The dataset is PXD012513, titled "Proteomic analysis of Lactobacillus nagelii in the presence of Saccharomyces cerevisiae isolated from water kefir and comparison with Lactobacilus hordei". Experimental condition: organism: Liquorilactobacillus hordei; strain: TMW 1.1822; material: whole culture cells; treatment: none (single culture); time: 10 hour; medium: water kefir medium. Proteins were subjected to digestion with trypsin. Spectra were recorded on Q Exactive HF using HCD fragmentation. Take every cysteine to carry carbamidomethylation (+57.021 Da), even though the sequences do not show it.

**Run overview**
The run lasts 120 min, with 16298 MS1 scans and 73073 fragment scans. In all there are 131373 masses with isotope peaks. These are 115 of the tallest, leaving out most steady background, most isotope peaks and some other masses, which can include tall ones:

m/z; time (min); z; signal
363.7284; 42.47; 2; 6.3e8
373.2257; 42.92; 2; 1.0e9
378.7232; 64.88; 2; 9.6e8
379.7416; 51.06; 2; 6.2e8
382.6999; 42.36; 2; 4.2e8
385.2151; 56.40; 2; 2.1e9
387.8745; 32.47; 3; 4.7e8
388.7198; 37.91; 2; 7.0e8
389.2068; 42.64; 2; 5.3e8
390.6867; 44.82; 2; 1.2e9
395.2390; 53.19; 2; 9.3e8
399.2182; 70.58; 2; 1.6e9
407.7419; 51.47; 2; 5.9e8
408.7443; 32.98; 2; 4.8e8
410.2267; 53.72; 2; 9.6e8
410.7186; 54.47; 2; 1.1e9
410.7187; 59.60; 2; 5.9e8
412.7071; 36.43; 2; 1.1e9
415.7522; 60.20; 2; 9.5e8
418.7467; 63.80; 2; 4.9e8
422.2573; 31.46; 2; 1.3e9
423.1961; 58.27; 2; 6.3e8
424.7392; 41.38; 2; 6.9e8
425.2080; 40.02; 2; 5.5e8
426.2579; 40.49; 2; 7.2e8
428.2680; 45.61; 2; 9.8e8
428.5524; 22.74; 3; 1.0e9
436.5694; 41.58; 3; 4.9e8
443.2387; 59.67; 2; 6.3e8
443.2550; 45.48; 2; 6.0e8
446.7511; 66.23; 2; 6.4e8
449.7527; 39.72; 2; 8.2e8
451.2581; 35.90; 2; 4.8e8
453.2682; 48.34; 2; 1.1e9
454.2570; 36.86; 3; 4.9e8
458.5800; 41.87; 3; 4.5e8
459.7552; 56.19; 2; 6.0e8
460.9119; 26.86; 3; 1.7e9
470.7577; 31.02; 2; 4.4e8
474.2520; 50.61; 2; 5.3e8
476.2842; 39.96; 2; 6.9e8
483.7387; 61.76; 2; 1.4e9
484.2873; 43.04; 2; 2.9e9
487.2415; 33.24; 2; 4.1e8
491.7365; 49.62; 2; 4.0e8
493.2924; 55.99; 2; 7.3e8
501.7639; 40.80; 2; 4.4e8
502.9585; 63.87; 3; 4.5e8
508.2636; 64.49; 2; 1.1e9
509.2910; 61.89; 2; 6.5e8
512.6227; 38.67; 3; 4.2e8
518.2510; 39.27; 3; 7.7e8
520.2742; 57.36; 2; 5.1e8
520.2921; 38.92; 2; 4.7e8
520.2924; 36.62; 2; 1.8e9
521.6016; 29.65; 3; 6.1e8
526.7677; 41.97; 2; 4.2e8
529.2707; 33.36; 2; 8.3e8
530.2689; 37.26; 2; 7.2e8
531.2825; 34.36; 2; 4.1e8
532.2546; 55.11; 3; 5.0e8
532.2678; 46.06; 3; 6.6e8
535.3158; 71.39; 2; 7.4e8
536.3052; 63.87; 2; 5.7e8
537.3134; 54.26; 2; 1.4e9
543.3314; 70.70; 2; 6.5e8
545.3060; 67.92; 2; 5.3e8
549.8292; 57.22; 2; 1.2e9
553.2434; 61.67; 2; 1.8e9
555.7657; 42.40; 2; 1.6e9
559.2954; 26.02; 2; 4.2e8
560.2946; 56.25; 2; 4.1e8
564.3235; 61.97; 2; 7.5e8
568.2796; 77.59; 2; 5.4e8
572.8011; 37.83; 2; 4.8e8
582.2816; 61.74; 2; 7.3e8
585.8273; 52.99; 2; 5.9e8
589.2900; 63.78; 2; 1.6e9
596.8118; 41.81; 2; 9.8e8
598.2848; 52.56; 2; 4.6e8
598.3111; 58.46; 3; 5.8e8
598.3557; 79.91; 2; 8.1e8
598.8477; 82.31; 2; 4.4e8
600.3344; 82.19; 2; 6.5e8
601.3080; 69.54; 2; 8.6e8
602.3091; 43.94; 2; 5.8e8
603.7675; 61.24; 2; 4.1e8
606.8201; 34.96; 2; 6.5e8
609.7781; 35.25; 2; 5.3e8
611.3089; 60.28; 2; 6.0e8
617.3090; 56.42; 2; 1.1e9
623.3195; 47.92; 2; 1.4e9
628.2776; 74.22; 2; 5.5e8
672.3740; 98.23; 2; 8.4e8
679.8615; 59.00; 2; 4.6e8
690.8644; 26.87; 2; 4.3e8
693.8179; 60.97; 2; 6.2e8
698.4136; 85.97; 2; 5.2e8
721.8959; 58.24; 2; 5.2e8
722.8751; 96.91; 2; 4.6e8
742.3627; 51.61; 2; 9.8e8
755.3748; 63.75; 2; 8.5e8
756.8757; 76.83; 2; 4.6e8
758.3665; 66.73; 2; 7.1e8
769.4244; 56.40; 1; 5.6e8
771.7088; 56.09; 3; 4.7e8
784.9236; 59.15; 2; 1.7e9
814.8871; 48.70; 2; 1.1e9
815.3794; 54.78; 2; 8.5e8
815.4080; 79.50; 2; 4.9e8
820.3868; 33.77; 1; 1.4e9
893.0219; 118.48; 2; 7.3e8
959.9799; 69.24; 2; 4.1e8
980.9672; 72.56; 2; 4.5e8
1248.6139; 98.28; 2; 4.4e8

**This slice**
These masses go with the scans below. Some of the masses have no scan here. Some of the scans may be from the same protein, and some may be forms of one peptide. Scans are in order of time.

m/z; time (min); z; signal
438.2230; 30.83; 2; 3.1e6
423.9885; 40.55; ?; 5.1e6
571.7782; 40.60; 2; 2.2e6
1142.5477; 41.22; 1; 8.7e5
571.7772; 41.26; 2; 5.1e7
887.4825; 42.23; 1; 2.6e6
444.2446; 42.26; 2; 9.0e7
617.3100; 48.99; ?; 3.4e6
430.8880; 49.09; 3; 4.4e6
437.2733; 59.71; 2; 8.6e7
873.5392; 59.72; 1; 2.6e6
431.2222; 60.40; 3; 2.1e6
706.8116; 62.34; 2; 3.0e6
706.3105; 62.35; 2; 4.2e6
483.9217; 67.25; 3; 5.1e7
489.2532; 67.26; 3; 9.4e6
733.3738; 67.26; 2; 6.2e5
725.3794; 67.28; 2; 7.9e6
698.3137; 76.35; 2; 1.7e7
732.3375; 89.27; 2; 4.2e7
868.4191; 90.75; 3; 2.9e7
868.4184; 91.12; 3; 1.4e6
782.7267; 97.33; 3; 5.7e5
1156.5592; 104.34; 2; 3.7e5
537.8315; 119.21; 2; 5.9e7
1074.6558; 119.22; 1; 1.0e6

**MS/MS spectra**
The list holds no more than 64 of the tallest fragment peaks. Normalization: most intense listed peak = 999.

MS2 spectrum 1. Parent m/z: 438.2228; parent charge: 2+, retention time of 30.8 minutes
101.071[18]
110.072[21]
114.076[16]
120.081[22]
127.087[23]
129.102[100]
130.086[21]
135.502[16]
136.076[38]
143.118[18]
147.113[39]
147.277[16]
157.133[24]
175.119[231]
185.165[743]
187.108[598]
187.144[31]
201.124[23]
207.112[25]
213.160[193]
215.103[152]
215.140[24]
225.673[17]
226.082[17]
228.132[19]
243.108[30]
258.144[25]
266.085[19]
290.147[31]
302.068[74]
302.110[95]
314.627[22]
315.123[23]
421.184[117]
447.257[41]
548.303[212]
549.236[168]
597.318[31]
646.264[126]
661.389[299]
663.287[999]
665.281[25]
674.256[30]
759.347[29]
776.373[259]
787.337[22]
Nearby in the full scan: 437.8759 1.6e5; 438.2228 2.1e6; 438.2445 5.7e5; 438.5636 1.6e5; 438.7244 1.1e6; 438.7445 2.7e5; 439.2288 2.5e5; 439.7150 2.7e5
Identified fragments: y1 +R (175.119); y2 +D (290.147); y3 +M (421.184); y4 +Q (549.236); y5 +N (663.287); y6 +L (776.373); b2 +VL (213.160); y5-17 (646.264); y6-17 (759.347); a2 (185.165); int(LN) (228.132); int(NQ) (243.108); imm Q (101.071)
Matches:
1. VLNQMDR, 99%
From: Probable phosphoketolase (BSQ49_05445, A0A3Q8CC37, Liquorilactobacillus hordei)

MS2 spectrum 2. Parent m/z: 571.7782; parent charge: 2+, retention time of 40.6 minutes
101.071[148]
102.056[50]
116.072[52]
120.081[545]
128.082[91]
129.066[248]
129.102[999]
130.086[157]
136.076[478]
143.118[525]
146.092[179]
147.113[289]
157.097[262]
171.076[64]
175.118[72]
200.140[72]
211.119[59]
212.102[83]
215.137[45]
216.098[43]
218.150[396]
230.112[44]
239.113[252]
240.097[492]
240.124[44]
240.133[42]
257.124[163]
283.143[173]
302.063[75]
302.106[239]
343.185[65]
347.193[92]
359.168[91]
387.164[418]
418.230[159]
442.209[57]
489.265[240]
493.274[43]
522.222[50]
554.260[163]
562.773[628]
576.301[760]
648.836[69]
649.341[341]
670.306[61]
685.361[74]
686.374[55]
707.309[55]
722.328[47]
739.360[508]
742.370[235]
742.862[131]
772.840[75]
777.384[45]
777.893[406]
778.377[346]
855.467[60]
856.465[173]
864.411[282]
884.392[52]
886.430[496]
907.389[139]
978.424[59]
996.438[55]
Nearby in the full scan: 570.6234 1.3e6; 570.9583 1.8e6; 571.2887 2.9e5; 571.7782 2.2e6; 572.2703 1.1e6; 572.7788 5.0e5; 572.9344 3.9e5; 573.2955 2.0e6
Identified fragments: y1 +K (147.113); y2 +A (218.150); y3 +E (347.193); y4 +A (418.230); y5 +A (489.265); y6 +S (576.301); y7 +Y (739.360); y8 +F (886.430); b2 +QQ (257.124); b9 (996.438); y1-18 (129.102); y1-17 (130.086); y2-18 (200.140); y7-17 (722.328); b2-18 (239.113); b2-17 (240.097); b3-17 (387.164); b6-18 (707.309); b8-18 (907.389); b9-18 (978.424); a1 (101.071); precursor-18^2+ (562.773); int(SAA-18) (212.102); int(SAA) (230.112); imm E (102.056); imm F (120.081); imm Y (136.076)
Matches:
1. QQFYSAAEAK, 99%
From: Probable phosphoketolase (BSQ49_05445, A0A3Q8CC37, Liquorilactobacillus hordei)

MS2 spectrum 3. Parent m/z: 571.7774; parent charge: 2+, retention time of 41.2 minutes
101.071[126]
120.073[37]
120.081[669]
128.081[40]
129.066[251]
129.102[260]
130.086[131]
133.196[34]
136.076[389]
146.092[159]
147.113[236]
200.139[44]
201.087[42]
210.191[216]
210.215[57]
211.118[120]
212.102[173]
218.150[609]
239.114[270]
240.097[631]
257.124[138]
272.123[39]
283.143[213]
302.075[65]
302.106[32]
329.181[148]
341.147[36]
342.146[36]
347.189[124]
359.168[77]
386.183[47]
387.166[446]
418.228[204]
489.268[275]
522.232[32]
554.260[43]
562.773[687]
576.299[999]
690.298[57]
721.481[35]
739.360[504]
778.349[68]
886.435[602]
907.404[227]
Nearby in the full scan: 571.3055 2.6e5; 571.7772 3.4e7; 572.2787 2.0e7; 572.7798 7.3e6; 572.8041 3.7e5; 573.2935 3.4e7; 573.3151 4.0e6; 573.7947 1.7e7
Same precursor as scan 2. Recurring here: scan 2's y1, y2, y3, y4, y5, y6, y7 and y8.
Identified fragments: y1 +K (147.113); y2 +A (218.150); y3 +E (347.189); y4 +A (418.228); y5 +A (489.268); y6 +S (576.299); y7 +Y (739.360); y8 +F (886.435); b2 +QQ (257.124); y1-18 (129.102); y1-17 (130.086); y2-18 (200.139); y3-18 (329.181); b2-18 (239.114); b2-17 (240.097); b3-18 (386.183); b3-17 (387.166); b7-18 (778.349); b8-18 (907.404); a1 (101.071); precursor-18^2+ (562.773); int(AE) (201.087); int(AAE) (272.123); imm F (120.081); imm Y (136.076)
Matches:
1. QQFYSAAEAK, 99%
From: Probable phosphoketolase (BSQ49_05445, A0A3Q8CC37, Liquorilactobacillus hordei)

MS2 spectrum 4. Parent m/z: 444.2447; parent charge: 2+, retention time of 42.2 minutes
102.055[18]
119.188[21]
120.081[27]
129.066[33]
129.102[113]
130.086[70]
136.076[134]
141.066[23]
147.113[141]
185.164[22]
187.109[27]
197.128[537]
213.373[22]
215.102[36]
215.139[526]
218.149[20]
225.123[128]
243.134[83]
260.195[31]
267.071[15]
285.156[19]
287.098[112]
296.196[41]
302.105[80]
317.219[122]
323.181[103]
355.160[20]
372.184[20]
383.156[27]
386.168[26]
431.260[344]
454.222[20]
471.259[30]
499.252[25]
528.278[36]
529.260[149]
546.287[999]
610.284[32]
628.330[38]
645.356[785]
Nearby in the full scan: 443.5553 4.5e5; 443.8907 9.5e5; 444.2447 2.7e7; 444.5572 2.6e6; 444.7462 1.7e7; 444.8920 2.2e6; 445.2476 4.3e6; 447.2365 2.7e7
Identified fragments: y1 +K (147.113); y2 +L (260.195); y3 +G (317.219); y4 +N (431.260); y5 +D (546.287); y6 +V (645.356); y6^2+ (323.181); b2 +EL (243.134); y1-18 (129.102); y1-17 (130.086); y5-18 (528.278); y5-17 (529.260); y6-17 (628.330); b2-18 (225.123); b6-18 (610.284); a1 (102.055); a2 (215.139); int(VD-28) (187.109); int(VD) (215.102); int(NGL) (285.156); int(DNG) (287.098); int(VDNG) (386.168)
Matches:
1. ELVDNGLK, 99%
From: Probable phosphoketolase (BSQ49_05445, A0A3Q8CC37, Liquorilactobacillus hordei)

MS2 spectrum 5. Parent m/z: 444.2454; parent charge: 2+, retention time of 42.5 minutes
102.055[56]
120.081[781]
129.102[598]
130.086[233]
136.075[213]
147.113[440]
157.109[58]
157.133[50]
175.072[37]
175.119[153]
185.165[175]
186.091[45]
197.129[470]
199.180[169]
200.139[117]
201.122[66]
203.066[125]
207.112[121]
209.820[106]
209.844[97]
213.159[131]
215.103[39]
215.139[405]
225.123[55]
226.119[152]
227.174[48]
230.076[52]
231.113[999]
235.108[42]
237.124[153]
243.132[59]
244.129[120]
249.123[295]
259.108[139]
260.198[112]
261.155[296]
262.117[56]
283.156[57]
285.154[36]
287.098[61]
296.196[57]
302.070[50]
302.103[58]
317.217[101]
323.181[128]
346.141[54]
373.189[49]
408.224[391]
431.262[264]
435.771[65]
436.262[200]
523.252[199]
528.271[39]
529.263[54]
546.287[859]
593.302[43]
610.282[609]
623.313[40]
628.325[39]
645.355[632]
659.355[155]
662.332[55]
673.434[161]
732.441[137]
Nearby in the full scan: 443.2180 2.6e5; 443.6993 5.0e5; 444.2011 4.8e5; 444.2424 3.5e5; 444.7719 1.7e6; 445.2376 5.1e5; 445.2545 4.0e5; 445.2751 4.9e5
Same precursor as scan 4 and at about the same time. Shared peaks include that scan's b2, y1, y2, y3, y4, y5, y6 and y6^2+.
Identified fragments: y1 +K (147.113); y2 +L (260.198); y3 +G (317.217); y4 +N (431.262); y5 +D (546.287); y6 +V (645.355); y6^2+ (323.181); b2 +EL (243.132); y1-18 (129.102); y1-17 (130.086); y5-18 (528.271); y5-17 (529.263); y6-17 (628.325); b2-18 (225.123); b6-18 (610.282); a1 (102.055); a2 (215.139); int(NGL) (285.154); int(DNG) (287.098)
Matches:
1. ELVDNGLK, 99%
From: Probable phosphoketolase (BSQ49_05445, A0A3Q8CC37, Liquorilactobacillus hordei)

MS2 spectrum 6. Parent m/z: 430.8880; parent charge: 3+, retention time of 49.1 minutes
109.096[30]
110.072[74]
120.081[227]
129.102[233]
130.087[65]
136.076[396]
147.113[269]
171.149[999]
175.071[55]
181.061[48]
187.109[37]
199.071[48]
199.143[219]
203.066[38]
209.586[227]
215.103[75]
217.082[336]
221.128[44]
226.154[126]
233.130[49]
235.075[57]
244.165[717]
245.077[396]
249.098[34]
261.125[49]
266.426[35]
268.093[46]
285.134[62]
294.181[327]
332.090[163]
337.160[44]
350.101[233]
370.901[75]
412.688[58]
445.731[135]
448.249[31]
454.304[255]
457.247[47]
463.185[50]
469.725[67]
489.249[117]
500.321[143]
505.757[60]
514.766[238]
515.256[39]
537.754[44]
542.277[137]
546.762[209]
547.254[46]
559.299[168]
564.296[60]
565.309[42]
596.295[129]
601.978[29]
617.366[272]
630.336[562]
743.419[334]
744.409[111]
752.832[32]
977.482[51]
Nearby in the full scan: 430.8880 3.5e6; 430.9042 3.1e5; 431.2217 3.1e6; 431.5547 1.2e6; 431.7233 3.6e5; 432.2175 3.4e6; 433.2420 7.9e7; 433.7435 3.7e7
Identified fragments: y1 +K (147.113); y2 +F (294.181); y4 +QH (559.299); y5 +A (630.336); y6 +L (743.419); y7^2+ +M[+15.9949] (445.731); y8 +S (977.482); y8^2+ (489.249); y9^2+ +D (546.762); y10^2+ +V (596.295); b2 +VV (199.143); y1-18 (129.102); y1-17 (130.087); y4-17 (542.277); y8-64^2+ (457.247); y9-18^2+ (537.754); y10-64^2+ (564.296); a2 (171.149); int(DS-28) (175.071); int(VD-28) (187.109); int(DS) (203.066); int(VD) (215.103); int(M[+15.9949]L-28) (233.130); int(SM[+15.9949]) (235.075); int(M[+15.9949]L) (261.125); int(HF) (285.134); int(DSM[+15.9949]-18) (332.090); int(AQH) (337.160); int(DSM[+15.9949]) (350.101); int(DSM[+15.9949]L) (463.185); imm H (110.072); imm F (120.081)
Matches:
1. VVDSM[+15.9949]LAQHFK, 99%
From: Probable phosphoketolase (BSQ49_05445, A0A3Q8CC37, Liquorilactobacillus hordei)

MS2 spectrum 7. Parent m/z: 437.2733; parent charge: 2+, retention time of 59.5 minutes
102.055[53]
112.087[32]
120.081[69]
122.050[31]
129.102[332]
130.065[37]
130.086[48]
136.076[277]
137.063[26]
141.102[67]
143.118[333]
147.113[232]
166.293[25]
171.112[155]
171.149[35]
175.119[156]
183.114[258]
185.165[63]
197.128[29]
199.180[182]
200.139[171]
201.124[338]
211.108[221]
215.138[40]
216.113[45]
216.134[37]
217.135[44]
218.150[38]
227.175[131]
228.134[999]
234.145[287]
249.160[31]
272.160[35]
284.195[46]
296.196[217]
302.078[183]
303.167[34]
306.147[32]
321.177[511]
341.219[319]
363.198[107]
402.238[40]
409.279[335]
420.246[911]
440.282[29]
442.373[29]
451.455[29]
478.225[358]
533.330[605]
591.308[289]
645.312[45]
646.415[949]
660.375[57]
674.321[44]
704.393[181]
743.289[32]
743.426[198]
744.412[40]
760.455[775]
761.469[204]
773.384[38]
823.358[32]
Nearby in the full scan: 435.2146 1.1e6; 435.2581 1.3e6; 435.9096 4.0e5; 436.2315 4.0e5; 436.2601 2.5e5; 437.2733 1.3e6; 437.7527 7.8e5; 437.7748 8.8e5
Identified fragments: y1 +K (147.113); y2 +S (234.145); y3 +S (321.177); y4 +V (420.246); y5 +I (533.330); y6 +L (646.415); y7 +N (760.455); b2 +IN (228.134); b3 +L (341.219); y1-18 (129.102); y1-17 (130.086); y2-18 (216.134); y3-18 (303.167); y4-18 (402.238); y7-17 (743.426); b2-17 (211.108); a2 (200.139); int(LI-28) (199.180); int(LI) (227.175)
Matches:
1. INLIVSSK, 99%
From: Probable phosphoketolase (BSQ49_05445, A0A3Q8CC37, Liquorilactobacillus hordei)

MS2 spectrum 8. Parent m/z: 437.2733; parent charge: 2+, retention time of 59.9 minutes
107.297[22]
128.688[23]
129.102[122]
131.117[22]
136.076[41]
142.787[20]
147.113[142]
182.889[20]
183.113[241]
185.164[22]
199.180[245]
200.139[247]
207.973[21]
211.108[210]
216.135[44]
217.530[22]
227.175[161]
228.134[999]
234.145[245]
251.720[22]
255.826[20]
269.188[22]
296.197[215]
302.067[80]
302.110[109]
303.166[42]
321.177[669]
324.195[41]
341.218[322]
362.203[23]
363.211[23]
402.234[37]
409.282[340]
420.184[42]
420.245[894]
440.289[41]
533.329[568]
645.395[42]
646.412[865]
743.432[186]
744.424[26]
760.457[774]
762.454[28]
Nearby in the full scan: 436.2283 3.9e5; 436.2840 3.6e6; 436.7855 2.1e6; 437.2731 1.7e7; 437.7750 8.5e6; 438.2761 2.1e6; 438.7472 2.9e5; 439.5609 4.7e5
Same precursor as scan 7 and at about the same time. Recurring here: scan 7's b3, y1, y2, y3, y4, y5, y6 and y7.
Identified fragments: y1 +K (147.113); y2 +S (234.145); y3 +S (321.177); y4 +V (420.245); y5 +I (533.329); y6 +L (646.412); y7 +N (760.457); b2 +IN (228.134); b3 +L (341.218); y1-18 (129.102); y2-18 (216.135); y3-18 (303.166); y4-18 (402.234); y7-17 (743.432); b2-17 (211.108); b3-17 (324.195); a2 (200.139); int(LI-28) (199.180); int(LI) (227.175); int(NLIV) (440.289)
Matches:
1. INLIVSSK, 99%
From: Probable phosphoketolase (BSQ49_05445, A0A3Q8CC37, Liquorilactobacillus hordei)

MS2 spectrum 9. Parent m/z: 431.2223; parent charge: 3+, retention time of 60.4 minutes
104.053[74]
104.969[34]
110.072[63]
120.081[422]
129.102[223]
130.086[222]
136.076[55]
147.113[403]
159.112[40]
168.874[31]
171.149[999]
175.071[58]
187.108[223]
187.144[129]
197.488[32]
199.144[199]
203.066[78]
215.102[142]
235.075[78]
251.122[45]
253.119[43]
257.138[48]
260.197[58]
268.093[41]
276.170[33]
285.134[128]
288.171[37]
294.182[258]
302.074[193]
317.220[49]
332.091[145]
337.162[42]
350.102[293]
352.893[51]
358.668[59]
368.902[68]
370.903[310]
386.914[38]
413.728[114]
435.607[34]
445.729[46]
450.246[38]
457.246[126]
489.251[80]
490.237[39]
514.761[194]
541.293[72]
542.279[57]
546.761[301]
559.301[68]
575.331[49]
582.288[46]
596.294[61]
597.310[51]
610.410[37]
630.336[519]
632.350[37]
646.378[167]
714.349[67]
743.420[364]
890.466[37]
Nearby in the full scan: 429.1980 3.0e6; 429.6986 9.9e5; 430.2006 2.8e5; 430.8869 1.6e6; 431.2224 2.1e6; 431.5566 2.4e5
Identified fragments: y1 +K (147.113); y2 +F (294.182); y4 +QH (559.301); y5 +A (630.336); y6 +L (743.420); y7 +M[+15.9949] (890.466); y7^2+ (445.729); y8^2+ +S (489.251); y9^2+ +D (546.761); y10^2+ +V (596.294); b2 +VV (199.144); y1-18 (129.102); y1-17 (130.086); y2-18 (276.170); y4-17 (542.279); y8-64^2+ (457.246); y9-64^2+ (514.761); b7-18 (714.349); b9-18^2+ (490.237); a2 (171.149); int(DS-28) (175.071); int(VD-28) (187.108); int(DS) (203.066); int(VD) (215.102); int(SM[+15.9949]) (235.075); int(HF-28) (257.138); int(HF) (285.134); int(DSM[+15.9949]-18) (332.091); int(AQH) (337.162); int(DSM[+15.9949]) (350.102); int(LAQH) (450.246); imm M (104.053); imm H (110.072); imm F (120.081)
Matches:
1. VVDSM[+15.9949]LAQHFK isolated at M+1, 99%
From: Probable phosphoketolase (BSQ49_05445, A0A3Q8CC37, Liquorilactobacillus hordei)

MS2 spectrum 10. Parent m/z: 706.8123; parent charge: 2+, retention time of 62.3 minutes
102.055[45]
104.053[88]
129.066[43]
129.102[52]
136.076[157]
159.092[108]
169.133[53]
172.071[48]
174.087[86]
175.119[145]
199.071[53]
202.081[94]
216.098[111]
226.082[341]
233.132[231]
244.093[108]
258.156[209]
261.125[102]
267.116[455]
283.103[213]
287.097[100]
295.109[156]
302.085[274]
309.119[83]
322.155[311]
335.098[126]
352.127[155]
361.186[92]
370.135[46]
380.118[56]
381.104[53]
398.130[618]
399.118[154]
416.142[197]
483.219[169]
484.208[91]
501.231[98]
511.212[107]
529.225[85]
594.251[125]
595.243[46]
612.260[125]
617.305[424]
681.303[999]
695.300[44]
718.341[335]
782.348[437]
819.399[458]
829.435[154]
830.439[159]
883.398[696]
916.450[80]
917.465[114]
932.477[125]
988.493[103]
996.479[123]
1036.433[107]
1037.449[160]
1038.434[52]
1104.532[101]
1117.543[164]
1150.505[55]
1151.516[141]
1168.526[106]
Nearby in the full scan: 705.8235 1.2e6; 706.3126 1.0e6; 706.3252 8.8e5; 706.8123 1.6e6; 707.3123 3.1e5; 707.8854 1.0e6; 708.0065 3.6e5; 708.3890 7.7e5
Identified fragments: y1 +R (175.119); y2 +M[+15.9949] (322.155); y5 +PFD (681.303); y6 +T (782.348); y7 +T (883.398); y8 +I (996.479); y10 +GD (1168.526); b2 +EN (244.093); b4 +GD (416.142); b5 +I (529.225); y2-64 (258.156); y5-64 (617.305); y7-64 (819.399); y8-64 (932.477); y10-64 (1104.532); b2-18 (226.082); b3-18 (283.103); b4-18 (398.130); b4-17 (399.118); b5-18 (511.212); b6-18 (612.260); a1 (102.055); a2 (216.098); a5 (501.231); int(NG) (172.071); int(NGD) (287.097); imm M (104.053)
Matches:
1. ENGDITTPFDM[+15.9949]R isolated at M+1, 99%
From: Probable phosphoketolase (BSQ49_05445, A0A3Q8CC37, Liquorilactobacillus hordei)

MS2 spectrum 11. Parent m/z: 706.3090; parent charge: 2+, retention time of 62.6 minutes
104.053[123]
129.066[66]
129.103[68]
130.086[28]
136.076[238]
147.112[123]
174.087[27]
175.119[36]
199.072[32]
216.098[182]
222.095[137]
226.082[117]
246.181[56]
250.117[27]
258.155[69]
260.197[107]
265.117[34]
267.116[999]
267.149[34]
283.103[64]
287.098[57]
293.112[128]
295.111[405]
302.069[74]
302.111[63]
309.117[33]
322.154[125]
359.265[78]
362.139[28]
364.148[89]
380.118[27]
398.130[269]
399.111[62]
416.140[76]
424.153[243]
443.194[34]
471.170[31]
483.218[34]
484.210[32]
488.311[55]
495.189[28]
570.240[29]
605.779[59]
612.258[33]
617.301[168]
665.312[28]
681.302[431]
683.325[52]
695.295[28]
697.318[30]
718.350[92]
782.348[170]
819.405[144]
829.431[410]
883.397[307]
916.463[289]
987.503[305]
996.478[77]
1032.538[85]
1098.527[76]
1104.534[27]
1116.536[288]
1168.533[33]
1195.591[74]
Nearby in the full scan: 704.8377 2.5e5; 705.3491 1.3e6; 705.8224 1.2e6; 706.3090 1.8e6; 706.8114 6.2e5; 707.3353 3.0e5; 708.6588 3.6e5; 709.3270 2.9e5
Identified fragments: y1 +R (175.119); y2 +M[+15.9949] (322.154); y5 +PFD (681.302); y6 +T (782.348); y7 +T (883.397); y8 +I (996.478); y10 +GD (1168.533); b4 (416.140); y2-64 (258.155); y5-64 (617.301); y6-64 (718.350); y7-64 (819.405); y10-64 (1104.534); b2-18 (226.082); b3-18 (283.103); b4-18 (398.130); b4-17 (399.111); b6-18 (612.258); a2 (216.098); int(NGD) (287.098); imm M (104.053)
Matches:
1. ENGDITTPFDM[+15.9949]R, 99%
From: Probable phosphoketolase (BSQ49_05445, A0A3Q8CC37, Liquorilactobacillus hordei)
Apparently also in the isolation window: MYEASPEDEVLK, charge 2, m/z 705.82; its peaks: y1 (147.112); y2 (260.197); b2 (295.111); y3 (359.265); b3 (424.153); y4 (488.311); b4 (495.189); y7 (829.431); y8 (916.463); y9 (987.503); y10 (1116.536)

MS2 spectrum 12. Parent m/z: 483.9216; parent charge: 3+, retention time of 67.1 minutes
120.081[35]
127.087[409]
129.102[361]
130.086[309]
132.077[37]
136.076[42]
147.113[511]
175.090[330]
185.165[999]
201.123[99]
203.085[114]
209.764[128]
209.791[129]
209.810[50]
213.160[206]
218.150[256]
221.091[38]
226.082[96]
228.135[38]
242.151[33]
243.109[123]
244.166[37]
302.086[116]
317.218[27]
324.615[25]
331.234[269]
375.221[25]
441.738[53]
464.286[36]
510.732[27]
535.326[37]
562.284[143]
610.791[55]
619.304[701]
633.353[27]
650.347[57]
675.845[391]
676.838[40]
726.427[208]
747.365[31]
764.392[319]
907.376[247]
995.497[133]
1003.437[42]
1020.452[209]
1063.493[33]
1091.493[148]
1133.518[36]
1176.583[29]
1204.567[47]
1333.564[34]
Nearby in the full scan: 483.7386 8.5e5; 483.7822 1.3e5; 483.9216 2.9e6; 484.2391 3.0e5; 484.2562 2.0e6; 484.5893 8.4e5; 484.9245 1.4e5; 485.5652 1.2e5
Identified fragments: y1 +K (147.113); y2 +A (218.150); y3 +L (331.234); y6^2+ +RFD (375.221); y8 +MD (995.497); y9^2+ +Q (562.284); y10^2+ +N (619.304); y11^2+ +L (675.845); b2 +VL (213.160); y1-18 (129.102); y1-17 (130.086); y2-17 (201.123); y10-17^2+ (610.791); a2 (185.165); int(LN) (228.135); int(NQ) (243.109); imm F (120.081)
Matches:
1. VLNQMDRFDLAK, 99%
From: Probable phosphoketolase (BSQ49_05445, A0A3Q8CC37, Liquorilactobacillus hordei)

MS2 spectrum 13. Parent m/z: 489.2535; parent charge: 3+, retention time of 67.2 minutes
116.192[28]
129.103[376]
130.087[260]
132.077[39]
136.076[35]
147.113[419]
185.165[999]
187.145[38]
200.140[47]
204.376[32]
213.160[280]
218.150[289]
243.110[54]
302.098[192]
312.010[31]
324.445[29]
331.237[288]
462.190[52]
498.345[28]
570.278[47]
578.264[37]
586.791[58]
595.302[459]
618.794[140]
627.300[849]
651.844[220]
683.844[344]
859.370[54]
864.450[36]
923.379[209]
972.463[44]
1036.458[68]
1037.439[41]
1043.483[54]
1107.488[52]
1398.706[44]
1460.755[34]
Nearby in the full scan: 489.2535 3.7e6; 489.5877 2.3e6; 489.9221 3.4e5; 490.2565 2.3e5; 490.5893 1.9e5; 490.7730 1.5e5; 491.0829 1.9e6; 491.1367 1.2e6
Against scan 12, this peptide measures about 16.00 Da heavier. The peaks in common include scan 12's b2, y1, y2 and y3. Shifted by that mass, divided by the ion's charge: that scan's y9^2+ to 570.278, y10^2+ to 627.300, y11^2+ to 683.844.
Identified fragments: y1 +K (147.113); y2 +A (218.150); y3 +L (331.237); y7 (864.450); y9^2+ +QM[+15.9949] (570.278); y10^2+ +N (627.300); y11^2+ +L (683.844); b2 +VL (213.160); y1-18 (129.103); y1-17 (130.087); y2-18 (200.140); y10-64^2+ (595.302); y10-17^2+ (618.794); y11-64^2+ (651.844); a2 (185.165); int(NQ) (243.110)
Matches:
1. VLNQM[+15.9949]DRFDLAK, 99%
From: Probable phosphoketolase (BSQ49_05445, A0A3Q8CC37, Liquorilactobacillus hordei)

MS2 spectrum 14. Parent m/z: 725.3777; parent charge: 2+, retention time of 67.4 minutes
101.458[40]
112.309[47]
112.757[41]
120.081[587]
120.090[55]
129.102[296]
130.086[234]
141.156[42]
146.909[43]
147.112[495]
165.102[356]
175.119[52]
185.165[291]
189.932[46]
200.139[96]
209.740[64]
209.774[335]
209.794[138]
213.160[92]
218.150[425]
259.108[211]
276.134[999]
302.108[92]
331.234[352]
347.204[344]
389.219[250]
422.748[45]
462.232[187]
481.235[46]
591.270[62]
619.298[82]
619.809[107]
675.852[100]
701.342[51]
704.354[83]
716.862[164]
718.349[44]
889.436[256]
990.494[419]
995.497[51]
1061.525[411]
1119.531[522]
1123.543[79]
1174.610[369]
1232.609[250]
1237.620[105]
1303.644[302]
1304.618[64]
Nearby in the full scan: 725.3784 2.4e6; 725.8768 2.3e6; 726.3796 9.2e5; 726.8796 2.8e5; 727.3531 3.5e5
The same neutral mass as scan 12, in a different charge state and at about the same time. Recurring here: that scan's b2, y1, y2, y3, y8, y10^2+ and y11^2+.
Identified fragments: y1 +K (147.112); y2 +A (218.150); y3 +L (331.234); y8 (995.497); y9 +Q (1123.543); y10 +N (1237.620); y10^2+ (619.298); y11^2+ +L (675.852); b2 +VL (213.160); b6 (701.342); b9 +RFD (1119.531); b10 +L (1232.609); b11 +A (1303.644); y1-18 (129.102); y1-17 (130.086); y2-18 (200.139); a2 (185.165); precursor-17^2+ (716.862); imm F (120.081)
Matches:
1. VLNQMDRFDLAK, 99%
From: Probable phosphoketolase (BSQ49_05445, A0A3Q8CC37, Liquorilactobacillus hordei)

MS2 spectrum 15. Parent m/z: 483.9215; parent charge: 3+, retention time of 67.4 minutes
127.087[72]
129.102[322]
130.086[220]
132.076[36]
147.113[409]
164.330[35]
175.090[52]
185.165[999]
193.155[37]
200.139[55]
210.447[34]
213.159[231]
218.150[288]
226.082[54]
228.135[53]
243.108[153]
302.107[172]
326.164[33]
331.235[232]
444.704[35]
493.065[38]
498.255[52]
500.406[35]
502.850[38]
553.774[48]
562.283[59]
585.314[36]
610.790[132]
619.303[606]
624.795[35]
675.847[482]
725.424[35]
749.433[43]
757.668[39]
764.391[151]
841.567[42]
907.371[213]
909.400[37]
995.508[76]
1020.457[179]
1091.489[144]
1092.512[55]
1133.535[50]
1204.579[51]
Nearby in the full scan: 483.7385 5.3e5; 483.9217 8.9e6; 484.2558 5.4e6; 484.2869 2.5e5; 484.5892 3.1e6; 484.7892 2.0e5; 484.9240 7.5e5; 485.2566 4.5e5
The same precursor as scan 12 and at about the same time. The peaks in common include scan 12's b2, y1, y2, y3, y8, y9^2+, y10^2+ and y11^2+.
Identified fragments: y1 +K (147.113); y2 +A (218.150); y3 +L (331.235); y6 +RFD (749.433); y8 +MD (995.508); y8^2+ (498.255); y9^2+ +Q (562.283); y10^2+ +N (619.303); y11^2+ +L (675.847); b2 +VL (213.159); y1-18 (129.102); y1-17 (130.086); y2-18 (200.139); y9-17^2+ (553.774); y10-17^2+ (610.790); a2 (185.165); int(LN) (228.135); int(NQ) (243.108)
Matches:
1. VLNQMDRFDLAK, 99%
From: Probable phosphoketolase (BSQ49_05445, A0A3Q8CC37, Liquorilactobacillus hordei)

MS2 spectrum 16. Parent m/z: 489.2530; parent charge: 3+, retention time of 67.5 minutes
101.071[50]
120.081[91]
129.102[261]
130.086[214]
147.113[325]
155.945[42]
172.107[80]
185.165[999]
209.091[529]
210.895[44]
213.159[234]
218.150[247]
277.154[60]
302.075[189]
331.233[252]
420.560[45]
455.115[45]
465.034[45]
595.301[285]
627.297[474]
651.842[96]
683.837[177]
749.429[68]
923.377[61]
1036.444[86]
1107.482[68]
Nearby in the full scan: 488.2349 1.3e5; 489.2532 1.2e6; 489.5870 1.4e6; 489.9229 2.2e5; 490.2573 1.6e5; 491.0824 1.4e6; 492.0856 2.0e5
Same precursor as scan 13 and at about the same time. The peaks in common include scan 13's b2, y1, y2, y3, y10^2+ and y11^2+.
Identified fragments: y1 +K (147.113); y2 +A (218.150); y3 +L (331.233); y6 +RFD (749.429); y10^2+ (627.297); y11^2+ +L (683.837); b2 +VL (213.159); y1-18 (129.102); y1-17 (130.086); y10-64^2+ (595.301); y11-64^2+ (651.842); a2 (185.165); imm Q (101.071); imm F (120.081)
Matches:
1. VLNQM[+15.9949]DRFDLAK, 99%
From: Probable phosphoketolase (BSQ49_05445, A0A3Q8CC37, Liquorilactobacillus hordei)

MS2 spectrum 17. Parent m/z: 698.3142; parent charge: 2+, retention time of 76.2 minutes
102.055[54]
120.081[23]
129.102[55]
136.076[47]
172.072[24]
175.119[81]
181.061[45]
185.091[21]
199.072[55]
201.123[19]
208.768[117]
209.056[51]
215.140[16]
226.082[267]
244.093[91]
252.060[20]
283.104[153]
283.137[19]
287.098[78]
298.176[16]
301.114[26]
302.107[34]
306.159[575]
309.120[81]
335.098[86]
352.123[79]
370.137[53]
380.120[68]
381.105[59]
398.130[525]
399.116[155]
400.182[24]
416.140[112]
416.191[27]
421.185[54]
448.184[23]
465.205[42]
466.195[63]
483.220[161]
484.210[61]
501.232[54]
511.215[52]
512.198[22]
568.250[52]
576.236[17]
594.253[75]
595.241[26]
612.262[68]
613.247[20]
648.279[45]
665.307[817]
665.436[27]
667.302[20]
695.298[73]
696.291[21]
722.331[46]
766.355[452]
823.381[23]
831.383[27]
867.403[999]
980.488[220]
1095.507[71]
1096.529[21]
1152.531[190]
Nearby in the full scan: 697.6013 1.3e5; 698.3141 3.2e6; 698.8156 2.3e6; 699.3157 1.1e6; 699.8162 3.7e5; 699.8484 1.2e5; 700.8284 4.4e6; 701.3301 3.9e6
Against scan 11, this peptide measures about 15.99 Da lighter. The peaks in common include that scan's b4 and y1. Moved by the same mass: that scan's y2 to 306.159, y5 to 665.307, y6 to 766.355, y7 to 867.403, y8 to 980.488.
Identified fragments: y1 +R (175.119); y2 +M (306.159); y3 +D (421.185); y4 +F (568.250); y5 +P (665.307); y6 +T (766.355); y7 +T (867.403); y8 +I (980.488); y9 +D (1095.507); y10 +G (1152.531); b2 +EN (244.093); b3 +G (301.114); b4 +D (416.140); y5-17 (648.279); b2-18 (226.082); b3-18 (283.104); b4-18 (398.130); b4-17 (399.116); b5-18 (511.215); b5-17 (512.198); b6-18 (612.262); b6-17 (613.247); a1 (102.055); int(NG) (172.072); int(IT) (215.140); int(NGD) (287.098); int(NGDI) (400.182); imm F (120.081)
Matches:
1. ENGDITTPFDMR, 99%
From: Probable phosphoketolase (BSQ49_05445, A0A3Q8CC37, Liquorilactobacillus hordei)

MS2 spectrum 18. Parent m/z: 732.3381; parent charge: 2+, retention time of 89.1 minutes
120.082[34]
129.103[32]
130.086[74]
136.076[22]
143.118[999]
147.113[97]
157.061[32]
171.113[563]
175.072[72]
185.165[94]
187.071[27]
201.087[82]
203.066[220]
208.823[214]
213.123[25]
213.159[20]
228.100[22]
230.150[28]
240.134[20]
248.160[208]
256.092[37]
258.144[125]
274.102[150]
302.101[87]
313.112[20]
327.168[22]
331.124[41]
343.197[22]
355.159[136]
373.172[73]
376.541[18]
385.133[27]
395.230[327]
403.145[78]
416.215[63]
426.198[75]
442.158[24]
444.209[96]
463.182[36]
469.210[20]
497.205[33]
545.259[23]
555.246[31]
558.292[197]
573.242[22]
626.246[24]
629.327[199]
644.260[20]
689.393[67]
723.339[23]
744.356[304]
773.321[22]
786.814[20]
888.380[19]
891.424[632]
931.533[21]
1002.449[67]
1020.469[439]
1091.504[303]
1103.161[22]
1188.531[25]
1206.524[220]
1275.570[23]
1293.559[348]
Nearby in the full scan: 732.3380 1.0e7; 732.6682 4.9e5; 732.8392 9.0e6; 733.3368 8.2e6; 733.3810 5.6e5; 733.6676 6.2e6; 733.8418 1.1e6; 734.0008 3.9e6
Identified fragments: y1 +K (147.113); y2 +T (248.160); y3 +F (395.230); y4 +Y (558.292); y5 +A (629.327); y6 +D (744.356); y7 +F (891.424); y8 +E (1020.469); y9 +A (1091.504); y10 +D (1206.524); y11 +S (1293.559); b2 +GL (171.113); b3 +S (258.144); b4 +D (373.172); b5 +A (444.209); y1-18 (129.103); y1-17 (130.086); y8-18 (1002.449); y10-18 (1188.531); b3-18 (240.134); b4-18 (355.159); b5-18 (426.198); b6-18 (555.246); b9-18 (888.380); a2 (143.118); a3 (230.150); a5 (416.215); precursor-18^2+ (723.339); int(SD-28) (175.072); int(DA) (187.071); int(AE) (201.087); int(SD) (203.066); int(SDA-18) (256.092); int(SDA) (274.102); int(SDAE) (403.145); int(DAEF) (463.182); int(FDAY) (497.205); imm F (120.082); imm Y (136.076)
Matches:
1. GLSDAEFDAYFTK, 99%
From: Probable phosphoketolase (BSQ49_05445, A0A3Q8CC37, Liquorilactobacillus hordei)

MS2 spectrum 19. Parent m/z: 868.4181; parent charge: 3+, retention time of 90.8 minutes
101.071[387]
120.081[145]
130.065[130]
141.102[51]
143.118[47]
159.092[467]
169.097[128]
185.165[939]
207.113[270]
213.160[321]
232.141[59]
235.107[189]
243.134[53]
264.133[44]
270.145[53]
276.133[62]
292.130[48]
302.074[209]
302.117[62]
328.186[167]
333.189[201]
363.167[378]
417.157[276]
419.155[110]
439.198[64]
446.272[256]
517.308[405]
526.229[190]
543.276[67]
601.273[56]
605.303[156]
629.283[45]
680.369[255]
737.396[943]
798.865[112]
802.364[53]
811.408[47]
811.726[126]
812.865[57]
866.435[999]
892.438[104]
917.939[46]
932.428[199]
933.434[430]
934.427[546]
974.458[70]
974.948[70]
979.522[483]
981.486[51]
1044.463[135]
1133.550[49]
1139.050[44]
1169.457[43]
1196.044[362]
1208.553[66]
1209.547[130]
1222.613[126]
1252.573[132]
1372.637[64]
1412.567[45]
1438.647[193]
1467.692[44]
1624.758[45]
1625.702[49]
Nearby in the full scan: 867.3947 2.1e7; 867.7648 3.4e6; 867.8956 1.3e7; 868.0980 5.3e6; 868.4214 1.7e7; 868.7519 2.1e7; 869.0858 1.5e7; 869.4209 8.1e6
Identified fragments: y2 +GR (232.141); y3 +T (333.189); y4 +L (446.272); y5 +A (517.308); y6 +Y (680.369); y7 +G (737.396); y8 +E (866.435); y9 +L (979.522); y11 +GW (1222.613); y17^2+ (974.458); y21^2+ (1196.044); b2 +VI (213.160); b3 +D (328.186); b5 +SQ (543.276); b11 (1252.573); b13 +EG (1438.647); b14^2+ +W (812.865); a2 (185.165); int(LE) (243.134); int(GYA) (292.130); imm Q (101.071); imm W (159.092)
Matches:
1. VIDSQLSEHQDEGWLEGYALTGR, 99%
From: Probable phosphoketolase (BSQ49_05445, A0A3Q8CC37, Liquorilactobacillus hordei)
Apparently also in the isolation window: SFQYFQPSFAIHM[+15.9949]N, charge 2, m/z 866.89; its peaks: b2 (235.107); b3 (363.167); y3 (417.157); b4 (526.229); y5 (601.273); y8 (932.428)

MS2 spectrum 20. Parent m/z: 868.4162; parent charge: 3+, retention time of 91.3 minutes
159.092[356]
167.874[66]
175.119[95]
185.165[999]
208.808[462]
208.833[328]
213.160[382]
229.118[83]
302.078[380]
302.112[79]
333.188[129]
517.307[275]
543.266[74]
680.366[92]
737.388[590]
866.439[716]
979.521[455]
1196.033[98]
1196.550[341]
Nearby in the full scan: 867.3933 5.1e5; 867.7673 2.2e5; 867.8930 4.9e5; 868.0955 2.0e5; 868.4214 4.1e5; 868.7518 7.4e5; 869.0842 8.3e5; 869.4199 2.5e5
The same precursor as scan 19 and at about the same time. The peaks in common include that scan's b2, y3, y5, y6, y7, y8, y9 and y21^2+.
Identified fragments: y1 +R (175.119); y3 +TG (333.188); y5 +AL (517.307); y6 +Y (680.366); y7 +G (737.388); y8 +E (866.439); y9 +L (979.521); y21^2+ (1196.033); b2 +VI (213.160); a2 (185.165); int(ID) (229.118); imm W (159.092)
Matches:
1. VIDSQLSEHQDEGWLEGYALTGR, 90%
From: Probable phosphoketolase (BSQ49_05445, A0A3Q8CC37, Liquorilactobacillus hordei)

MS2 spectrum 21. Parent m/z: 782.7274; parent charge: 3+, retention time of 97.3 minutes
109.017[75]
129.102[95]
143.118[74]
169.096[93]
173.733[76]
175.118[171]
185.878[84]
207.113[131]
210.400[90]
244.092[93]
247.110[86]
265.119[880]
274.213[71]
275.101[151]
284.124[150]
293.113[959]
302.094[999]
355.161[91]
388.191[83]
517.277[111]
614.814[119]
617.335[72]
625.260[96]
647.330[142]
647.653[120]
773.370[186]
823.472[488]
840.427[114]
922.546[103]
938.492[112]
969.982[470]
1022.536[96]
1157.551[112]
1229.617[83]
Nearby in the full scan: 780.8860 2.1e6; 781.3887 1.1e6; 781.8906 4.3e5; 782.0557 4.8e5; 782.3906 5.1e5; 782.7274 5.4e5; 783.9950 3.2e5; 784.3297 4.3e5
Identified fragments: y1 +R (175.118); y4 +LND (517.277); y7 +SHV (840.427); y18^2+ (969.982); b2 +EY (293.113); y9-64 (1022.536); b2-18 (275.101); b3-18 (388.191); a2 (265.119); int(PA) (169.096); int(VM[+15.9949]) (247.110); int(PAD) (284.124); int(PADA) (355.161)
Matches:
1. EYLPADANSLLAVM[+15.9949]SHVLNDR isolated at M+2, 90%
From: Probable phosphoketolase (BSQ49_05445, A0A3Q8CC37, Liquorilactobacillus hordei)

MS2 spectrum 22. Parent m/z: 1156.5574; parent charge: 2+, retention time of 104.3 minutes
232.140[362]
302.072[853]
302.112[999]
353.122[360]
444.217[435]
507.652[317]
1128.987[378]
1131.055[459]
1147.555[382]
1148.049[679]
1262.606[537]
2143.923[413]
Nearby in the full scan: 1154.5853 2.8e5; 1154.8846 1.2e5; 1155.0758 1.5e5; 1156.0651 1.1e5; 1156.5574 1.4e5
Identified fragments: y2 +GR (232.140); y4 +PD (444.217); y11 (1262.606); b9 (1147.555); precursor-17^2+ (1148.049)
Matches:
1. QWLENIHEPFDQFLAPDGR, 60%
From: Probable phosphoketolase (BSQ49_05445, A0A3Q8CC37, Liquorilactobacillus hordei), if the peptide is right

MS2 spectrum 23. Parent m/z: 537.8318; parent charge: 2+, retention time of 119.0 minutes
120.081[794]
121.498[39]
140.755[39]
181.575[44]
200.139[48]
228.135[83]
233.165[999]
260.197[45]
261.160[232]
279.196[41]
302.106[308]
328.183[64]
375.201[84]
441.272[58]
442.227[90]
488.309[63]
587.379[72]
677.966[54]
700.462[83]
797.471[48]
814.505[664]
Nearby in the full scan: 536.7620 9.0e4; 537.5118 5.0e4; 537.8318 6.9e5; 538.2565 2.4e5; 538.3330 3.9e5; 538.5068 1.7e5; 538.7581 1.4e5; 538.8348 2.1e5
Identified fragments: y2 +LK (260.197); y4 +DL (488.309); y5 +V (587.379); y6 +I (700.462); y7 +N (814.505); b2 +FI (261.160); b3 +N (375.201); a2 (233.165); int(IN-28) (200.139); int(IN) (228.135); int(IVDL) (441.272); int(NIVD) (442.227); imm F (120.081)
Matches:
1. FINIVDLLK, 99%
From: Probable phosphoketolase (BSQ49_05445, A0A3Q8CC37, Liquorilactobacillus hordei)

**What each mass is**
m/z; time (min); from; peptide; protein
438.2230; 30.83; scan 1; VLNQMDR; Probable phosphoketolase (A0A3Q8CC37)
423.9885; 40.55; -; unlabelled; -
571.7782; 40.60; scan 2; QQFYSAAEAK; Probable phosphoketolase (A0A3Q8CC37)
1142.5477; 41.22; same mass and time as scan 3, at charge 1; QQFYSAAEAK; Probable phosphoketolase (A0A3Q8CC37)
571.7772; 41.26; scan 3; QQFYSAAEAK; Probable phosphoketolase (A0A3Q8CC37)
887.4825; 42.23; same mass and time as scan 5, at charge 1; ELVDNGLK; Probable phosphoketolase (A0A3Q8CC37)
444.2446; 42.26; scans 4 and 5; ELVDNGLK; Probable phosphoketolase (A0A3Q8CC37)
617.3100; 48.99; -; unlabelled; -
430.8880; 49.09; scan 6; VVDSM[+15.9949]LAQHFK; Probable phosphoketolase (A0A3Q8CC37)
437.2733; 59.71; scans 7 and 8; INLIVSSK; Probable phosphoketolase (A0A3Q8CC37)
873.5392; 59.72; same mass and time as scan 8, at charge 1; INLIVSSK; Probable phosphoketolase (A0A3Q8CC37)
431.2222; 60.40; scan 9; VVDSM[+15.9949]LAQHFK isolated at M+1; Probable phosphoketolase (A0A3Q8CC37)
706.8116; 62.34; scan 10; ENGDITTPFDM[+15.9949]R isolated at M+1; Probable phosphoketolase (A0A3Q8CC37)
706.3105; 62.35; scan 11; ENGDITTPFDM[+15.9949]R; Probable phosphoketolase (A0A3Q8CC37)
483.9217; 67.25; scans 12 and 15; VLNQMDRFDLAK; Probable phosphoketolase (A0A3Q8CC37)
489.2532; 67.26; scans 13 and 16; VLNQM[+15.9949]DRFDLAK; Probable phosphoketolase (A0A3Q8CC37)
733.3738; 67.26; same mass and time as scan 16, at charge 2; VLNQM[+15.9949]DRFDLAK; Probable phosphoketolase (A0A3Q8CC37)
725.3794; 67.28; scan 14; VLNQMDRFDLAK; Probable phosphoketolase (A0A3Q8CC37)
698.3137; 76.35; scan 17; ENGDITTPFDMR; Probable phosphoketolase (A0A3Q8CC37)
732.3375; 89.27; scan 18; GLSDAEFDAYFTK; Probable phosphoketolase (A0A3Q8CC37)
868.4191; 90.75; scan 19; VIDSQLSEHQDEGWLEGYALTGR; Probable phosphoketolase (A0A3Q8CC37)
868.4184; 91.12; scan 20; VIDSQLSEHQDEGWLEGYALTGR; Probable phosphoketolase (A0A3Q8CC37)
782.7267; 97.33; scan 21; EYLPADANSLLAVM[+15.9949]SHVLNDR isolated at M+2; Probable phosphoketolase (A0A3Q8CC37)
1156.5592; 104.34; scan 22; QWLENIHEPFDQFLAPDGR (uncertain); Probable phosphoketolase (A0A3Q8CC37), if the peptide is right
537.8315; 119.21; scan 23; FINIVDLLK; Probable phosphoketolase (A0A3Q8CC37)
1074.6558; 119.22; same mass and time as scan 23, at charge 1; FINIVDLLK; Probable phosphoketolase (A0A3Q8CC37)

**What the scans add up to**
- Scans 1, 2, 3, 4, 5, 6, 7, 8, 9, 10, 11, 12, 13, 14, 15, 16, 17, 18, 19, 20, 21 and 23: 11 peptides of Probable phosphoketolase (BSQ49_05445, A0A3Q8CC37, Liquorilactobacillus hordei). These scans cover residues 457-479, 492-502, 556-576, 579-586, 590-607, 653-661, 671-683 and 717-740 of its 789 residues. Scan 22 may belong here too.